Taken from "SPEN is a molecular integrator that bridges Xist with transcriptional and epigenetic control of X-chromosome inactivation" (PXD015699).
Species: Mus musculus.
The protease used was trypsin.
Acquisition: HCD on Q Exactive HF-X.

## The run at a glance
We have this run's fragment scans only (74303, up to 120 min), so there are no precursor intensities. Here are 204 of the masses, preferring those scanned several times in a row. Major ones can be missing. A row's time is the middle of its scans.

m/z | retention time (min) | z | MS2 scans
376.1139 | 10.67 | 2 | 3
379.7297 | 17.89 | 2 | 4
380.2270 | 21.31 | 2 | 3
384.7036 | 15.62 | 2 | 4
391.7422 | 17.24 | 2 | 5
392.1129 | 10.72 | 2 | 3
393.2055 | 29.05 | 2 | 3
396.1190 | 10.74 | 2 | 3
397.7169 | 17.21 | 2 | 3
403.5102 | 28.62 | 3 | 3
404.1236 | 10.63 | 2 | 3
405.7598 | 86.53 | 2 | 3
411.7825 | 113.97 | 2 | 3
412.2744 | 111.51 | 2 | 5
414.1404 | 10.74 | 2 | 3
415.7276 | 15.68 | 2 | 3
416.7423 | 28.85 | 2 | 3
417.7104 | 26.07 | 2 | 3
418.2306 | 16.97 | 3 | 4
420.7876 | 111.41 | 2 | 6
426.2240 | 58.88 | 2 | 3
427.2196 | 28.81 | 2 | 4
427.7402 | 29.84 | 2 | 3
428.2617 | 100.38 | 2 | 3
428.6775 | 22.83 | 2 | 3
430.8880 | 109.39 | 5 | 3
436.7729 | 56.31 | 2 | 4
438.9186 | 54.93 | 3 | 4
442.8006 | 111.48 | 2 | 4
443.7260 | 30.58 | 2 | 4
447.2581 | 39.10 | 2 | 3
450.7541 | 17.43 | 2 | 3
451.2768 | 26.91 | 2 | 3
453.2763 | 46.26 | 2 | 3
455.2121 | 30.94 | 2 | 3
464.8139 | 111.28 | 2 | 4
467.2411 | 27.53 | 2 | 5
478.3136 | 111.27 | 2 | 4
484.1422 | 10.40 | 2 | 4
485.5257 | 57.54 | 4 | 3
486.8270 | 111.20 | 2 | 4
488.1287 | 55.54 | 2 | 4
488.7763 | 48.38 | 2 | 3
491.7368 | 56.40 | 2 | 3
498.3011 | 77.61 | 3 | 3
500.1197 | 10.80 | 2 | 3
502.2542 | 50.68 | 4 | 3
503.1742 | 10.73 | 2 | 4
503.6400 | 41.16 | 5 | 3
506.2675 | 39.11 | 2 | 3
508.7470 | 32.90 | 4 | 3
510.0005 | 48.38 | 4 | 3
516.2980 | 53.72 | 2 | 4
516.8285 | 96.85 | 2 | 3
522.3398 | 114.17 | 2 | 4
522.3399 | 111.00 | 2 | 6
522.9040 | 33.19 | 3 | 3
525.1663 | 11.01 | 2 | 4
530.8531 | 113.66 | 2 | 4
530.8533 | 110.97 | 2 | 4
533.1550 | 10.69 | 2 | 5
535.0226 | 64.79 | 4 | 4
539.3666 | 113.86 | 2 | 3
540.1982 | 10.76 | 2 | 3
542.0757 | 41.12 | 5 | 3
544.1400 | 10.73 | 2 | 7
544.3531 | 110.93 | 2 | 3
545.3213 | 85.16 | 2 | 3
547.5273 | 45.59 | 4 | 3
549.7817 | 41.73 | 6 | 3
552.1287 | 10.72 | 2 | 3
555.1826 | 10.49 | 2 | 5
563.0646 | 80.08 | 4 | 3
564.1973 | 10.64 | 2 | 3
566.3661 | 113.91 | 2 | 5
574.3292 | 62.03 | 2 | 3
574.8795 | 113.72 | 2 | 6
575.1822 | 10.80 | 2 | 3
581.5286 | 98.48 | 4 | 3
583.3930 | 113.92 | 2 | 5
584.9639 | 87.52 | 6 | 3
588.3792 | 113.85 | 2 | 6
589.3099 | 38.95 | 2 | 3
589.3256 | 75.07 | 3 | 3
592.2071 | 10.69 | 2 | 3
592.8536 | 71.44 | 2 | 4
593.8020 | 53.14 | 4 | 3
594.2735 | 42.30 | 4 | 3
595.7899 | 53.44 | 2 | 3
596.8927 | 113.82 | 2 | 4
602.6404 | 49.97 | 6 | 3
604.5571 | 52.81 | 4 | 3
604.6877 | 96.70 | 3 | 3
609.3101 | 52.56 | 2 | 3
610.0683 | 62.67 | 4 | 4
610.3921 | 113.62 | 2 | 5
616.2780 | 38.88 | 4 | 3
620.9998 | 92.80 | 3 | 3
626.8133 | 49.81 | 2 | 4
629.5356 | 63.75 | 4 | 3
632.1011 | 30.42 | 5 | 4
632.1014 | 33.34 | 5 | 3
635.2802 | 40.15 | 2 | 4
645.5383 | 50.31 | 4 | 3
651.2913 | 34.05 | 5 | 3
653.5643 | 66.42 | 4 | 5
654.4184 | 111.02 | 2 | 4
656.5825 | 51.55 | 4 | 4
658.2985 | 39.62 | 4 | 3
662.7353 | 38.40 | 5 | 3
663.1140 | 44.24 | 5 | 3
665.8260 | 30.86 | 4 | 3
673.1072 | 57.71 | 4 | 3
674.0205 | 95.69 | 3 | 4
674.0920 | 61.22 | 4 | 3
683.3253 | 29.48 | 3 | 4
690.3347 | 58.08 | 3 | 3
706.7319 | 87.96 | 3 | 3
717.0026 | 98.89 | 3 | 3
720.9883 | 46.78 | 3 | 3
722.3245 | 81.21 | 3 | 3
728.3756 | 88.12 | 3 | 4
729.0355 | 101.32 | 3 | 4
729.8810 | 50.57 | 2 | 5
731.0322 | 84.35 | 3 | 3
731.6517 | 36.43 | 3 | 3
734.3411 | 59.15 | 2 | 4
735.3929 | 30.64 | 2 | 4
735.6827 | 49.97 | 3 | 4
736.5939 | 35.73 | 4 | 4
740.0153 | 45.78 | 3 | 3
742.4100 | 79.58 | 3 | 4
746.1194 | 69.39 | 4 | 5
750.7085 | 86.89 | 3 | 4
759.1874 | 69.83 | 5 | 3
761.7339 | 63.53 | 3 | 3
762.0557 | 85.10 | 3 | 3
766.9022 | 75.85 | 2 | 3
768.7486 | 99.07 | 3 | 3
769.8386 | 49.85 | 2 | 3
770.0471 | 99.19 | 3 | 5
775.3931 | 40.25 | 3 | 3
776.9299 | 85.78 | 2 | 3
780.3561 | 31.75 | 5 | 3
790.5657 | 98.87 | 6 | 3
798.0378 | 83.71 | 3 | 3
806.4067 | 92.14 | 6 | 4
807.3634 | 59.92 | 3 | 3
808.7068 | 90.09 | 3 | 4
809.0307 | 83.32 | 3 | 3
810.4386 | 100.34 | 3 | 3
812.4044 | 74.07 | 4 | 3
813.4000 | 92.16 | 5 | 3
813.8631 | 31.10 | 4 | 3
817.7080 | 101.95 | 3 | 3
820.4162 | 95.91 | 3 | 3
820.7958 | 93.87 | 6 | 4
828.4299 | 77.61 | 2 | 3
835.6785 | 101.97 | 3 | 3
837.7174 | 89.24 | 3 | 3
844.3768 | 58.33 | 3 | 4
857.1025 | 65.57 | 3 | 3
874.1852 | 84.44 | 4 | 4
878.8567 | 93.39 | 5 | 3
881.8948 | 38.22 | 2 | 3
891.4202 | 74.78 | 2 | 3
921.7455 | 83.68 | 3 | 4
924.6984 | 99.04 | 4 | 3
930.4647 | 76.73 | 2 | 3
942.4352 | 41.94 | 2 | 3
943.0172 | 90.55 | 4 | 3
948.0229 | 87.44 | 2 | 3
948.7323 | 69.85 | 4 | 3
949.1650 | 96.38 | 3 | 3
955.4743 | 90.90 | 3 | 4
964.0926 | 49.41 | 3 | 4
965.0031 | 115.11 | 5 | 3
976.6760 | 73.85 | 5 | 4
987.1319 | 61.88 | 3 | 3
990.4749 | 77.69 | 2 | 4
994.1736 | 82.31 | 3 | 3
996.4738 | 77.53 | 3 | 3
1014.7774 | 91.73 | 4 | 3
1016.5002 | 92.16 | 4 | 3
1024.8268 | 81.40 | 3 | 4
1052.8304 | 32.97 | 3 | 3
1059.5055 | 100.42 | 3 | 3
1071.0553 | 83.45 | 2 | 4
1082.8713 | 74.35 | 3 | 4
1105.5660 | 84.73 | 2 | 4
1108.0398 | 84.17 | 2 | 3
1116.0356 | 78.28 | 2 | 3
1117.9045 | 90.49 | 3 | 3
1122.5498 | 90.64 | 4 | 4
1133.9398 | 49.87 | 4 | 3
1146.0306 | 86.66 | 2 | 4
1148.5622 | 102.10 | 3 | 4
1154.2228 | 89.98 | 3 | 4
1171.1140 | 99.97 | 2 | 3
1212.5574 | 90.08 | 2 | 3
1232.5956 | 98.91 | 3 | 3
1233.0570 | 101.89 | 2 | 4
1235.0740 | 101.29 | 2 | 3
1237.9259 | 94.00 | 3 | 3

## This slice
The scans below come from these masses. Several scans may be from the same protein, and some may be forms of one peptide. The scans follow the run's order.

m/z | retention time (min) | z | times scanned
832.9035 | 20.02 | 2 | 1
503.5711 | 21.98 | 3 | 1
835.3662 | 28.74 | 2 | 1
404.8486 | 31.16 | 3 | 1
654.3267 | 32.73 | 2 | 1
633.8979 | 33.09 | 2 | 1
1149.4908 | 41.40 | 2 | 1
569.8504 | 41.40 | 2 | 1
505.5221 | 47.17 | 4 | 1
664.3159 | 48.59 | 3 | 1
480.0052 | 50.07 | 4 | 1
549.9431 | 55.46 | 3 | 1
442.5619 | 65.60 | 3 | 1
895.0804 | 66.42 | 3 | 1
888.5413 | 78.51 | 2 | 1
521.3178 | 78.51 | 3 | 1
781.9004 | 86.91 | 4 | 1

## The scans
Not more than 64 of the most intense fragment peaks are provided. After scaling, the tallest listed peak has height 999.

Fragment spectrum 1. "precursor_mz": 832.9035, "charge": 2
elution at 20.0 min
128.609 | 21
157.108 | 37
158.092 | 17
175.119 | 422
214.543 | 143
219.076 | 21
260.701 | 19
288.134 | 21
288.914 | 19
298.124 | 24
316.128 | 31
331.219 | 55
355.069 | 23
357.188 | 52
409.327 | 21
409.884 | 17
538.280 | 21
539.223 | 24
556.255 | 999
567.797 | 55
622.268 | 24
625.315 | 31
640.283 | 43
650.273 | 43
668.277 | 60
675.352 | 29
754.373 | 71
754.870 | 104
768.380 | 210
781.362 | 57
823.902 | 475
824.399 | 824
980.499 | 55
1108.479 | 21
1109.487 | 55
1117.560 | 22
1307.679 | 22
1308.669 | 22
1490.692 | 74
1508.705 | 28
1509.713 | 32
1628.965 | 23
Explained peaks:
824.399: prec-NH3^2
823.902: prec-H2O^2
175.119: y1
768.380: y13^2
1490.692: b13
668.277: b5
781.362: b6
980.499: y9-NH3
567.797: y10^2
331.219: y2
650.273: b5-H2O
640.283: a5
157.108: y1-H2O
316.128: b2
625.315: y5-NH3
675.352: y12^2
1117.560: y10-NH3
288.134: a2
538.280: y4-NH3
158.092: y1-NH3
Hits:
#1 EWSQHINGASHSRR (prob. 99%)
Protein: Matrin-3 (Matr3, Q8K310)

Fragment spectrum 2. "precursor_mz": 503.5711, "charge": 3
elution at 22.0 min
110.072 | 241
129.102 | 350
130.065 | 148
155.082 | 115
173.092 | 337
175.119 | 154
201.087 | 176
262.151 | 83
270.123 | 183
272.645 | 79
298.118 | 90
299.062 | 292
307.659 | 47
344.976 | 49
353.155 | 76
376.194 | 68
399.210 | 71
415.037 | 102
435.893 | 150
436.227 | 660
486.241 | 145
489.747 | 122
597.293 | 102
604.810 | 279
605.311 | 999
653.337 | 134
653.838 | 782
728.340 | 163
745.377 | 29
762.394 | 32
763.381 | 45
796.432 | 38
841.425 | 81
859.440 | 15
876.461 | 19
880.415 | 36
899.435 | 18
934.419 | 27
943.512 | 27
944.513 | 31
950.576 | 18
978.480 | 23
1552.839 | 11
Relative to scan 1, the neutral mass is about 156.10 Da lighter. Shared peaks include scan 1's y1. Shifted by that mass, divided by the ion's charge: scan 1's y10^2 to 489.747 (y9^2 here), y12^2 to 597.293 (y11^2 here).
Explained peaks:
110.072: imm(H)
728.340: y7
175.119: y1
486.241: y4
489.747: y9^2
597.293: y11^2
298.118: b2-H2O
262.151: y2
841.425: y8
353.155: int(SQH)
399.210: y3
934.419: b8-H2O
978.480: y9
Hits:
#1 EWSQHINGASHSR (prob. 99%)
Protein: Matrin-3 (Matr3, Q8K310)

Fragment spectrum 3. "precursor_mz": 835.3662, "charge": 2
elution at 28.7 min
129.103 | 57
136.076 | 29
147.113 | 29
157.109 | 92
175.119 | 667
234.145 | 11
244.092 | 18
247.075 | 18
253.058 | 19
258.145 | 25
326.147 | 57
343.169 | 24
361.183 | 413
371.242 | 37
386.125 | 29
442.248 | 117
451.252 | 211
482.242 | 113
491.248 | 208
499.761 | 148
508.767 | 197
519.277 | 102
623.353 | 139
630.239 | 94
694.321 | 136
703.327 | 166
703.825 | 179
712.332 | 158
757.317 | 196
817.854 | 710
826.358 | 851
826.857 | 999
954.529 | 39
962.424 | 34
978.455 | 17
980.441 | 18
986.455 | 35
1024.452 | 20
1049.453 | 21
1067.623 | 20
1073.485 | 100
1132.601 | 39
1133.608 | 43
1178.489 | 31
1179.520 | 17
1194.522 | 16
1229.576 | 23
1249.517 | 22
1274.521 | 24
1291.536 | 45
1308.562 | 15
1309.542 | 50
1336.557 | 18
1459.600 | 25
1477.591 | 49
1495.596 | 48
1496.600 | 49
Explained peaks:
826.857: prec-NH3^2
826.358: prec-H2O^2
175.119: y1
361.183: y3
451.252: y7^2
508.767: y8^2
703.825: y11-NH3^2
703.327: y11-H2O^2
712.332: y11^2
499.761: y8-H2O^2
442.248: y7-H2O^2
157.109: y1-H2O
1309.542: b10
1477.591: b12-H2O
1291.536: b10-H2O
136.076: imm(Y)
343.169: y3-H2O
247.075: b2
1194.522: b9
Hits:
#1 MDYEDDRLRDGER (prob. 70%)
#2 another sequence or form (prob. 30%)
Protein: Matrin-3 (Matr3, Q8K310), if the peptide is right

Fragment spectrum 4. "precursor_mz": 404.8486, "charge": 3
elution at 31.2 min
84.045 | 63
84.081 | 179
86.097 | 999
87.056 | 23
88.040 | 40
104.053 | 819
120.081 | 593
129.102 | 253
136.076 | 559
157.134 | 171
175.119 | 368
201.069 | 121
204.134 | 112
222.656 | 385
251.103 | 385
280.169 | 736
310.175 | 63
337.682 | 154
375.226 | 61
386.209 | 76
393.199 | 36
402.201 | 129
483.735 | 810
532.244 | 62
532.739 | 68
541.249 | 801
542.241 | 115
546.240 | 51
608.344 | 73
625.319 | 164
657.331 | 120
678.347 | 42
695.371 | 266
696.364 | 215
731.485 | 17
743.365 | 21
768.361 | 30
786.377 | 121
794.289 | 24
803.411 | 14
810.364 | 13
Explained peaks:
86.097: imm(L/I)
104.053: imm(M)
483.735: y7^2
541.249: y8^2
280.169: y4^2
136.076: imm(Y)
222.656: y3^2
175.119: y1
337.682: y5^2
402.201: y6^2
786.377: y6-NH3
657.331: y5-NH3
532.739: y8-NH3^2
84.045: imm(E-H2O)
532.244: y8-H2O^2
88.040: imm(D)
393.199: y6-H2O^2
Hits:
#1 MDYEDDRLR (prob. 99%)
Protein: Matrin-3 (Matr3, Q8K310)

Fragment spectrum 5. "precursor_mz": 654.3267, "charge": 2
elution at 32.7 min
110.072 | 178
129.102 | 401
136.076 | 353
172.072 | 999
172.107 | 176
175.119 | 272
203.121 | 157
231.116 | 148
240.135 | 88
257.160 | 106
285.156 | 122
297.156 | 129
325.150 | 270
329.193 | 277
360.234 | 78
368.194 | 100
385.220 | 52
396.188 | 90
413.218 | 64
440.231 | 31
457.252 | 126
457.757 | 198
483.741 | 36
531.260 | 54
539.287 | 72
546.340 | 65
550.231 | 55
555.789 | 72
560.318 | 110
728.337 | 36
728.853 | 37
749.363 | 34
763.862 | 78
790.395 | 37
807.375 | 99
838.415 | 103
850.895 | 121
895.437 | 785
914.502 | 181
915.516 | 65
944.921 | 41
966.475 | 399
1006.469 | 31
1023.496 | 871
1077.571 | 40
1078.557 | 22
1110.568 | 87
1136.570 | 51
Explained peaks:
172.072: b2
1023.496: y11
895.437: y9
966.475: y10
329.193: y3
175.119: y1
325.150: b4-NH3
457.252: y4
285.156: b3
257.160: a3
838.415: y8
396.188: b5-NH3
413.218: b5
550.231: b7-NH3
385.220: a5
1136.570: y12
483.741: y10^2
1006.469: y11-NH3
Hits:
#1 GNLGAGN[Ammonia-loss]GNLQGPR (prob. 50%)
#2 GNLGAGNGN[Ammonia-loss]LQGPR (prob. 25%)
#3 another sequence or form (prob. 25%)
Localization is not certain.
Protein: Matrin-3 (Matr3, Q8K310), if the peptide is right

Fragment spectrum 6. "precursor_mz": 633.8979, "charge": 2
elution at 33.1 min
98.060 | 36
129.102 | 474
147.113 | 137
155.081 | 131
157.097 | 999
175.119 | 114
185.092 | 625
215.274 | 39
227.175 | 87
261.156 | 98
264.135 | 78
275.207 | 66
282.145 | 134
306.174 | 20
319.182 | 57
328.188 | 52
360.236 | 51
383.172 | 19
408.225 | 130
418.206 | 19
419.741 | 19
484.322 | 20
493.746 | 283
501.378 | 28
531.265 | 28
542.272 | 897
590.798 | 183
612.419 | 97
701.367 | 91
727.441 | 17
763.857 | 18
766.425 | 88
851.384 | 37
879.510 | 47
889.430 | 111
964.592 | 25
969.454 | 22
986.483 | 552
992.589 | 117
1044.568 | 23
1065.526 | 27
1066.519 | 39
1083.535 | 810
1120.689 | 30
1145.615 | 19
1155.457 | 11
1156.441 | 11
Explained peaks:
129.102: y1-H2O
147.113: y1
992.589: b9
766.425: b7
275.207: y2
879.510: b8
1120.689: b10
501.378: y4
964.592: a9
Hits:
#1 IPNRGIDLLKK (prob. 90%)
Protein: Matrin-3 (Matr3, Q8K310)
Likely co-fragmented peptide: SPPPGMGLNQNR, charge 2, m/z 634.31; its peaks: y1 175.119, b2 185.092, b3 282.145, y4 531.265, y6 701.367, y8 889.430, y9 986.483, y10 1083.535

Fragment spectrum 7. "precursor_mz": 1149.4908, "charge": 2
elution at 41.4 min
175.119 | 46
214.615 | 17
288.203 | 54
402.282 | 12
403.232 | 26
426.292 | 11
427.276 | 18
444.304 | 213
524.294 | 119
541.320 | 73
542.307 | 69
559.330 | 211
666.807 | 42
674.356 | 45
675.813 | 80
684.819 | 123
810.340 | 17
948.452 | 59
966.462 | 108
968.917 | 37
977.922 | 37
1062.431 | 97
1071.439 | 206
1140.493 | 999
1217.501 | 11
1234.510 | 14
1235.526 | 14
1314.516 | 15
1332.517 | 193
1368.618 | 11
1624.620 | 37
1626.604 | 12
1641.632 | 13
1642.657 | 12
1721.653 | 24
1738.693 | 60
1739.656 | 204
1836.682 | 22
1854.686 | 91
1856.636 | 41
Explained peaks:
1140.493: prec-H2O^2
444.304: y3
559.330: y4
1739.656: b14
1332.517: b11
684.819: y10^2
966.462: y7
1062.431: b17^2
1854.686: b15
675.813: y10-H2O^2
541.320: y4-H2O
542.307: y4-NH3
948.452: y7-H2O
288.203: y2
175.119: y1
674.356: y5
1624.620: b13
968.917: y15-NH3^2
1721.653: b14-H2O
1836.682: b15-H2O
427.276: y3-NH3
1314.516: b11-H2O
1217.501: b10
1368.618: y10
426.292: y3-H2O
Hits:
#1 SQESGYYDRMDYEDDRLR (prob. 90%)
Protein: Matrin-3 (Matr3, Q8K310)

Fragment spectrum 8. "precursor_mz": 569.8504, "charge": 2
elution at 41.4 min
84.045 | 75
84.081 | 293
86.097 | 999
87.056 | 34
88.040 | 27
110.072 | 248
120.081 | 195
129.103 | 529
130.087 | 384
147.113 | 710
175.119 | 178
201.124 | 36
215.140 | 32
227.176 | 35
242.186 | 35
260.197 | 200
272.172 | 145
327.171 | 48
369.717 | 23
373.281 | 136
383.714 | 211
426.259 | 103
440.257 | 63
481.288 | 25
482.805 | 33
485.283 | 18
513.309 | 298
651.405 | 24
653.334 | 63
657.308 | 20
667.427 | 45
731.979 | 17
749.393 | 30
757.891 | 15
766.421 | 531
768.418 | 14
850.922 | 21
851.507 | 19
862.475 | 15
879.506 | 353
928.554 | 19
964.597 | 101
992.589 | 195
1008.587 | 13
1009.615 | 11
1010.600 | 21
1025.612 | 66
Compared with scan 6, the neutral mass is about 128.10 Da lighter. Shared peaks include that scan's b7, b8, b9 and y1. Shifted by that mass: that scan's y4 to 373.281 (y3 here).
Explained peaks:
86.097: imm(L/I)
147.113: y1
766.421: b7
129.103: y1-H2O
130.087: y1-NH3
879.506: b8
513.309: y9^2
84.081: imm(K-NH3)
383.714: b7^2
260.197: y2
992.589: b9
373.281: y3
964.597: a9
1025.612: y9
653.334: int(PNRGID)
440.257: b8^2
242.186: y2-H2O
227.176: int(LL)
87.056: imm(N)
749.393: b7-NH3
88.040: imm(D)
481.288: b4
928.554: y8
851.507: a8
862.475: b8-NH3
1008.587: y9-NH3
Hits:
#1 IPNRGIDLLK (prob. 99%)
Protein: Matrin-3 (Matr3, Q8K310)

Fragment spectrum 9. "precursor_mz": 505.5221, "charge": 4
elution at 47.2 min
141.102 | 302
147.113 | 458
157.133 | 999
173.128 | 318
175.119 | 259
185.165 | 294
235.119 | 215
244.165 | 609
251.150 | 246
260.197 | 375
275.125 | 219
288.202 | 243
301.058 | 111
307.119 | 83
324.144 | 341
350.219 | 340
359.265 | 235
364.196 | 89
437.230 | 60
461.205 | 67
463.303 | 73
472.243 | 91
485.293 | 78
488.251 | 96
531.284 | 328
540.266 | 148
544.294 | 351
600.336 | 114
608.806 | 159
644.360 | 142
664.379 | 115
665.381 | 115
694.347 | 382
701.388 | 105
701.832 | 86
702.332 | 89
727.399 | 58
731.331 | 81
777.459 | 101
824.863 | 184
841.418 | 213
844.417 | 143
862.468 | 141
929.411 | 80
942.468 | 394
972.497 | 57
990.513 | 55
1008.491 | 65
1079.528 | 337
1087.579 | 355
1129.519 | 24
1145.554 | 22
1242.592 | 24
Explained peaks:
147.113: y1
694.347: b13^2
260.197: y2
350.219: b3
185.165: a2
359.265: y3
664.379: b6
701.388: y7
777.459: b7
463.303: b4
1008.491: y10
1242.592: y12
1145.554: y11
Hits:
#1 VIHLSNLPHSGYS[Dehydrated]DSAVLK (prob. 25%)
#2 VIHLSNLPHSGYSD[Dehydrated]SAVLK (prob. 25%)
#3 VIHLSNLPHSGYSDS[Dehydrated]AVLK (prob. 20%)
#4 VIHLSNLPHS[Dehydrated]GYSDSAVLK (prob. 15%)
Localization is not certain.
Protein: Matrin-3 (Matr3, Q8K310)

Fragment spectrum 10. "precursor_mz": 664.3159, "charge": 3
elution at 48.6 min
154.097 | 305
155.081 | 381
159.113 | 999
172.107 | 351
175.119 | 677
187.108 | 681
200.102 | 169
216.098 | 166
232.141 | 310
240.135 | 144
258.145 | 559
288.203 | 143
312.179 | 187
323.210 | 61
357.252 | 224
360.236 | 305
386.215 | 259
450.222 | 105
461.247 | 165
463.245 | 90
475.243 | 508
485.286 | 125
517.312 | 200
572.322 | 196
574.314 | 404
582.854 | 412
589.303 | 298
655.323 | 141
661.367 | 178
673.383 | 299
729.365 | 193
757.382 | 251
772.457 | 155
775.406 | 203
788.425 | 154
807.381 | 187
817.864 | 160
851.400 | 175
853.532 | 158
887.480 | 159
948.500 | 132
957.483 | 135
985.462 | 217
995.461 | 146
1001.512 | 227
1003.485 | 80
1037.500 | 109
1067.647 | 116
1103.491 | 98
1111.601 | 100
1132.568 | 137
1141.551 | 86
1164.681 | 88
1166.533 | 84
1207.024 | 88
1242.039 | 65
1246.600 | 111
Explained peaks:
159.113: a2
187.108: b2
175.119: y1
258.145: b3
475.243: y3
574.314: y4
673.383: y5
1001.512: y8
312.179: y2
817.864: y14^2
887.480: y7
772.457: y6
240.135: b3-H2O
1132.568: y9
1246.600: y10
Hits:
#1 SVAVGSDENMNDVVVYHR (prob. 99%)
Protein: KN motif and ankyrin repeat domains 1 (Kank1, E9Q238)

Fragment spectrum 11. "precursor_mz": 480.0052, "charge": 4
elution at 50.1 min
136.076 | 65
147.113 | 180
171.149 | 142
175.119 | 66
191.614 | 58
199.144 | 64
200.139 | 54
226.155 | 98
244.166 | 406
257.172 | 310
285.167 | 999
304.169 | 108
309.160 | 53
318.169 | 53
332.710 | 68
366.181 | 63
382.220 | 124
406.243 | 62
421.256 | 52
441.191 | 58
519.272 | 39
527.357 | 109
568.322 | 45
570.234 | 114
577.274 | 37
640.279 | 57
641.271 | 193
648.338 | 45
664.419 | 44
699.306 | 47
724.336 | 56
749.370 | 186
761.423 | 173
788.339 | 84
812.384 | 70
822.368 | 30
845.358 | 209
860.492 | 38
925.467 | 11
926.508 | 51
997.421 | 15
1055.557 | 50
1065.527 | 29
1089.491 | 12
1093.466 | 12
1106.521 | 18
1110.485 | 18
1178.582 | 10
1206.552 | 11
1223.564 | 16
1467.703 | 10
Explained peaks:
285.167: b3
244.166: y2
257.172: a3
749.370: b8
147.113: y1
382.220: b4
527.357: y5
226.155: y2-H2O
332.710: y6^2
366.181: b8-H2O^2
406.243: y7^2
191.614: b4^2
724.336: b14^2
318.169: b7^2
309.160: b7-H2O^2
421.256: int(HGLL)
926.508: y8
1055.557: y9
664.419: y6
519.272: y9-H2O^2
1106.521: b11
1089.491: b11-NH3
Hits:
#1 RGAPPS[Dehydrated]SNIEDFHGLLPK (prob. 45%)
#2 RGAPPSS[Dehydrated]NIEDFHGLLPK (prob. 45%)
#3 another sequence or form (prob. 10%)
Localization is not certain.
Protein: Matrin-3 (Matr3, Q8K310)

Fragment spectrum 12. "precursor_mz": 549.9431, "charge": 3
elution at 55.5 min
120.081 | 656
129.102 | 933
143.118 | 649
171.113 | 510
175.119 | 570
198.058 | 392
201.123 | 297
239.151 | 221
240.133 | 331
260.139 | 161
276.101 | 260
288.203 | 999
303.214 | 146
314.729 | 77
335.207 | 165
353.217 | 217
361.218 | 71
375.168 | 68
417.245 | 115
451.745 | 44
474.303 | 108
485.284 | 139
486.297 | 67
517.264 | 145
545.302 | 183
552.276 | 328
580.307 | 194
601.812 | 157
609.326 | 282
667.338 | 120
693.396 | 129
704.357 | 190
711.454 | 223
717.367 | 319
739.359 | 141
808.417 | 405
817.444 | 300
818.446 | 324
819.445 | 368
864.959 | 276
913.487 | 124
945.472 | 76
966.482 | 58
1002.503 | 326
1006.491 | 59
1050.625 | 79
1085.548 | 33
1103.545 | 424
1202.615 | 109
Explained peaks:
143.118: a2
175.119: y1
171.113: b2
1103.545: y9
240.133: b3-H2O
552.276: y9^2
1002.503: y8
717.367: y5
276.101: int(SGM)
580.307: y4
601.812: y10^2
739.359: y13^2
667.338: y11^2
417.245: y3
1202.615: y10
945.472: y7
375.168: int(SGMV)
1085.548: y9-H2O
Hits:
#1 VASGMVTGLDHYIER (prob. 99%)
Protein: KN motif and ankyrin repeat domains 1 (Kank1, E9Q238)

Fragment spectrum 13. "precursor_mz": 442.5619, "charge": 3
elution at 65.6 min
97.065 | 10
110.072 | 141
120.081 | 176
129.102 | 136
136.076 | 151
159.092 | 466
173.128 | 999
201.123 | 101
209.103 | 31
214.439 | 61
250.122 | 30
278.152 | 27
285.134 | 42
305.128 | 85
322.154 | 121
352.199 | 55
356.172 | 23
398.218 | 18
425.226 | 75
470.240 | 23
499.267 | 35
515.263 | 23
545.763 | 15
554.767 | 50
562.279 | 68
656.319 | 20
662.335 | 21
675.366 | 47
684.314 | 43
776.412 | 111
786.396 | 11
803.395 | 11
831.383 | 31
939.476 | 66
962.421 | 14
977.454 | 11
Explained peaks:
173.128: a2
159.092: imm(W)
120.081: imm(F)
136.076: imm(Y)
110.072: imm(H)
129.102: y1-H2O
776.412: y6
201.123: b2
425.226: y3
562.279: y4
939.476: y7
352.199: int(TLH)
554.767: y8-NH3^2
675.366: y5
285.134: int(HF)
499.267: int(TLHF)
278.152: y2
470.240: y7^2
515.263: int(YTLH)
398.218: int(LHF)
Hits:
#1 SLWYTLHFMK (prob. 99%)
Protein: GATOR2 complex protein MIOS (Mios, Q8VE19)

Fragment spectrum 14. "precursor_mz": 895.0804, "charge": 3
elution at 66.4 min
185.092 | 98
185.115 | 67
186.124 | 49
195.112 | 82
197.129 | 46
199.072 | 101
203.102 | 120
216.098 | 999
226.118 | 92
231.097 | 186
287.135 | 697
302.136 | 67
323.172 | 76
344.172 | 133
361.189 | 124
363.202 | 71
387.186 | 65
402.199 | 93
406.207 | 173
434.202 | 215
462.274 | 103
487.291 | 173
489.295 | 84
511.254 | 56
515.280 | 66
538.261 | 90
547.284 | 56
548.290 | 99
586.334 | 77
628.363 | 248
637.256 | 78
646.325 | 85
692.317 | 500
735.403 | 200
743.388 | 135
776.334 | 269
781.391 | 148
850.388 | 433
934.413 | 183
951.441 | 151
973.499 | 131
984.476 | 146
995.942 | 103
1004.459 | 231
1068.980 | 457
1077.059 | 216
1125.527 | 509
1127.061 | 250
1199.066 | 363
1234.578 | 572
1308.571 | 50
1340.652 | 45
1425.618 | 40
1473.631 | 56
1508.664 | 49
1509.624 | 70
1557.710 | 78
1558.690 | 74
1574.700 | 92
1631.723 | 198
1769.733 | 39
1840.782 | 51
Explained peaks:
216.098: b2
287.135: b3
1234.578: y21^2
1125.527: y19^2
1068.980: y18^2
1199.066: y20^2
628.363: y5
1004.459: y17^2
434.202: b4
231.097: int(ET)
406.207: a4
743.388: y6
973.499: y8
203.102: int(ET-CO)
995.942: y17-NH3^2
199.072: b2-NH3
547.284: b5
1473.631: y13-NH3
1508.664: b13
Hits:
#1 SQAFIEMETREDAMAMVDHCLKK (prob. 90%)
Protein: Matrin-3 (Matr3, Q8K310)

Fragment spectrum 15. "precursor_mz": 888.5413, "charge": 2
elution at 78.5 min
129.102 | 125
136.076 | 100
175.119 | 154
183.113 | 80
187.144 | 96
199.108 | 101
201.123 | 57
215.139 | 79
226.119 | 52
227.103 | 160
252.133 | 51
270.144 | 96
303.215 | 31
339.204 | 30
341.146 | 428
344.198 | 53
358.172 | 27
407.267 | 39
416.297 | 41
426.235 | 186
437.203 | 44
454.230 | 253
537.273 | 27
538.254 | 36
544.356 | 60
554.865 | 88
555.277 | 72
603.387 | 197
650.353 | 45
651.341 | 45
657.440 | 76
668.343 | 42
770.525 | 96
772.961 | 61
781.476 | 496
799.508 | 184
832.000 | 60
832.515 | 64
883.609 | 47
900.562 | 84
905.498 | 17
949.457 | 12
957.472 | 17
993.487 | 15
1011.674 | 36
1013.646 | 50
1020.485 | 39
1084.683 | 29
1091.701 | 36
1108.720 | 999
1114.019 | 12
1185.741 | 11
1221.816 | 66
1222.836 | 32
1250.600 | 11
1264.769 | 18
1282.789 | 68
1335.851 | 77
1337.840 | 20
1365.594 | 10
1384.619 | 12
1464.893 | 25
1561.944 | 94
Explained peaks:
1108.720: y9
781.476: y13^2
341.146: int(PEN)
454.230: int(PENL)
227.103: int(PE)
175.119: y1
199.108: int(TP)
187.144: a2
770.525: y6
1561.944: y13
554.865: y9^2
215.139: b2
1335.851: y11
657.440: y5
555.277: b5
1221.816: y10
772.961: y13-NH3^2
544.356: y4
832.000: y14^2
226.119: int(PQ)
883.609: y7
650.353: b6-H2O
651.341: b6-NH3
416.297: y3
538.254: b5-NH3
1011.674: y8
1091.701: y9-NH3
303.215: y2
339.204: int(LPQ)
1464.893: y12
Hits:
#1 ITPENLPQILLQLKR (prob. 99%)
Protein: Matrin-3 (Matr3, Q8K310)
Likely co-fragmented peptide: VTSPSSGYSSQSNTPTALTPVPVFLK, charge 3, m/z 889.13; its peaks: b2 201.123, y3 407.267, y5 603.387, y7 799.508, y8 900.562, y9 1013.646, y10 1084.683

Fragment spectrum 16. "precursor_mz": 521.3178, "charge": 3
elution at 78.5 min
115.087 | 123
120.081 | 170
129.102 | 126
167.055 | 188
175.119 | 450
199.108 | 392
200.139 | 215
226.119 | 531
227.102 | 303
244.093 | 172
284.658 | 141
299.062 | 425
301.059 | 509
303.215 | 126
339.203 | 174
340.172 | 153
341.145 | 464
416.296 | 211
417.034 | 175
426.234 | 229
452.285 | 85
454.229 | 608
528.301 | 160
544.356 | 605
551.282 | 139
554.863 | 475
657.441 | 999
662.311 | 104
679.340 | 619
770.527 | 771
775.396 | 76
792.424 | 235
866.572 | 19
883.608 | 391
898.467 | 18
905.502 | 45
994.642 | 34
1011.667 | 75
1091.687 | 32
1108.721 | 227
Against scan 15, the neutral mass is about 214.14 Da lighter. Shared peaks include scan 15's y3, y4, y5, y6, y7, y8, y9 and y9^2. Shifted by that mass: scan 15's b5 to 341.145 (b3 here).
Explained peaks:
657.441: y5
770.527: y6
679.340: b6
454.229: b4
544.356: y4
226.119: int(PQ)
554.863: y9^2
341.145: b3
175.119: y1
199.108: a2
883.608: y7
227.102: b2
792.424: b7
426.234: a4
1108.721: y9
200.139: y3-NH3^2
416.296: y3
339.203: int(LPQ)
244.093: int(EN)
551.282: b5
303.215: y2
662.311: b6-NH3
452.285: int(LPQI)
775.396: b7-NH3
1011.667: y8
905.502: b8
994.642: y8-NH3
1091.687: y9-NH3
Hits:
#1 PENLPQILLQLKR (prob. 99%)
Protein: Matrin-3 (Matr3, Q8K310)

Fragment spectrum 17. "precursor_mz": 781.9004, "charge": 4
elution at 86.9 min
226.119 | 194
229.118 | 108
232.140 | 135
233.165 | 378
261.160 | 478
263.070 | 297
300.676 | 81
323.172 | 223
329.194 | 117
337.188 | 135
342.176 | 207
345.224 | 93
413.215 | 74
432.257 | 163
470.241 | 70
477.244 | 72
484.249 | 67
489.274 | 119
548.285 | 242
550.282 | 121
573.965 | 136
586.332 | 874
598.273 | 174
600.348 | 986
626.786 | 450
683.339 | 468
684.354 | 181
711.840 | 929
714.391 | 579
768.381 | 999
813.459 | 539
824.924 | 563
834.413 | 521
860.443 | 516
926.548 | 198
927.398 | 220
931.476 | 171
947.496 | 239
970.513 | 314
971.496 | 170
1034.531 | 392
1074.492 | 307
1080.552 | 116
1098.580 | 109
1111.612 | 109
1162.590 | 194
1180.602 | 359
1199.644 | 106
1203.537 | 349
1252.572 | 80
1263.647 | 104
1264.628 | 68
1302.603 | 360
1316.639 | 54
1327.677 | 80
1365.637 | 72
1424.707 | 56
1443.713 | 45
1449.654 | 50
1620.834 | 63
Explained peaks:
768.381: b16^2
600.348: y6
711.840: b15^2
824.924: b17^2
834.413: y8
860.443: b18^2
626.786: b13^2
1034.531: y10
1180.602: b25-H2O^2
947.496: y9
1162.590: y11
598.273: b12^2
931.476: b20^2
432.257: y4
573.965: b18^3
232.140: y2
550.282: b17^3
1080.552: b23-H2O^2
229.118: int(DL)
1199.644: y12-CH4SO
1263.647: y12
345.224: y3
300.676: y6^2
1252.572: b13
1365.637: b14
Hits:
#1 DSQGHGRDLSAAGIGLLAAATQSLSM[Oxidation]PASLGR (prob. 99%)
Protein: Matrin-3 (Matr3, Q8K310)

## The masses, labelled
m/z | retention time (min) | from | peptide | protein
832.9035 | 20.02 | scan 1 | EWSQHINGASHSRR | Matr3
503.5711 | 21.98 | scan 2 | EWSQHINGASHSR | Matr3
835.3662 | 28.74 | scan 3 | MDYEDDRLRDGER (uncertain) | Matr3, if the peptide is right
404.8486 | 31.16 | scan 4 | MDYEDDRLR | Matr3
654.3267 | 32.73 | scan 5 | GNLGAGN[Ammonia-loss]GNLQGPR (only a guess) | Matr3, if the peptide is right
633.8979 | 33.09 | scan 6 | IPNRGIDLLKK | Matr3
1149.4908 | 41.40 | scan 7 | SQESGYYDRMDYEDDRLR | Matr3
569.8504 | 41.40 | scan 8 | IPNRGIDLLK | Matr3
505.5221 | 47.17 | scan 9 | VIHLSNLPHSGYS[Dehydrated]DSAVLK (site uncertain) | Matr3
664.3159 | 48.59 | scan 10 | SVAVGSDENMNDVVVYHR | Kank1
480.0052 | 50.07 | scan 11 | RGAPPS[Dehydrated]SNIEDFHGLLPK (site uncertain) | Matr3
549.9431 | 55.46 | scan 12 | VASGMVTGLDHYIER | Kank1
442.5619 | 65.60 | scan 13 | SLWYTLHFMK | Mios
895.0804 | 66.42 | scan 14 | SQAFIEMETREDAMAMVDHCLKK | Matr3
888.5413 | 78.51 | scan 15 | ITPENLPQILLQLKR | Matr3
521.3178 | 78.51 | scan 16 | PENLPQILLQLKR | Matr3
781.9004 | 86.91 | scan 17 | DSQGHGRDLSAAGIGLLAAATQSLSM[Oxidation]PASLGR | Matr3

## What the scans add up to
- Scans 1, 2, 4, 6, 7, 8, 9, 11, 14, 15, 16 and 17: 12 peptides of Matrin-3 (Matr3, Q8K310). These scans cover residues 13-44, 133-147, 208-225, 270-287, 305-318, 497-515, 533-555 and 579-589 of its 846 residues. Scans 3 and 5 may belong here too.
- Scans 10 and 12: 2 peptides of KN motif and ankyrin repeat domains 1 (Kank1, E9Q238). These scans cover residues 405-422 and 821-835 of its 1360 residues.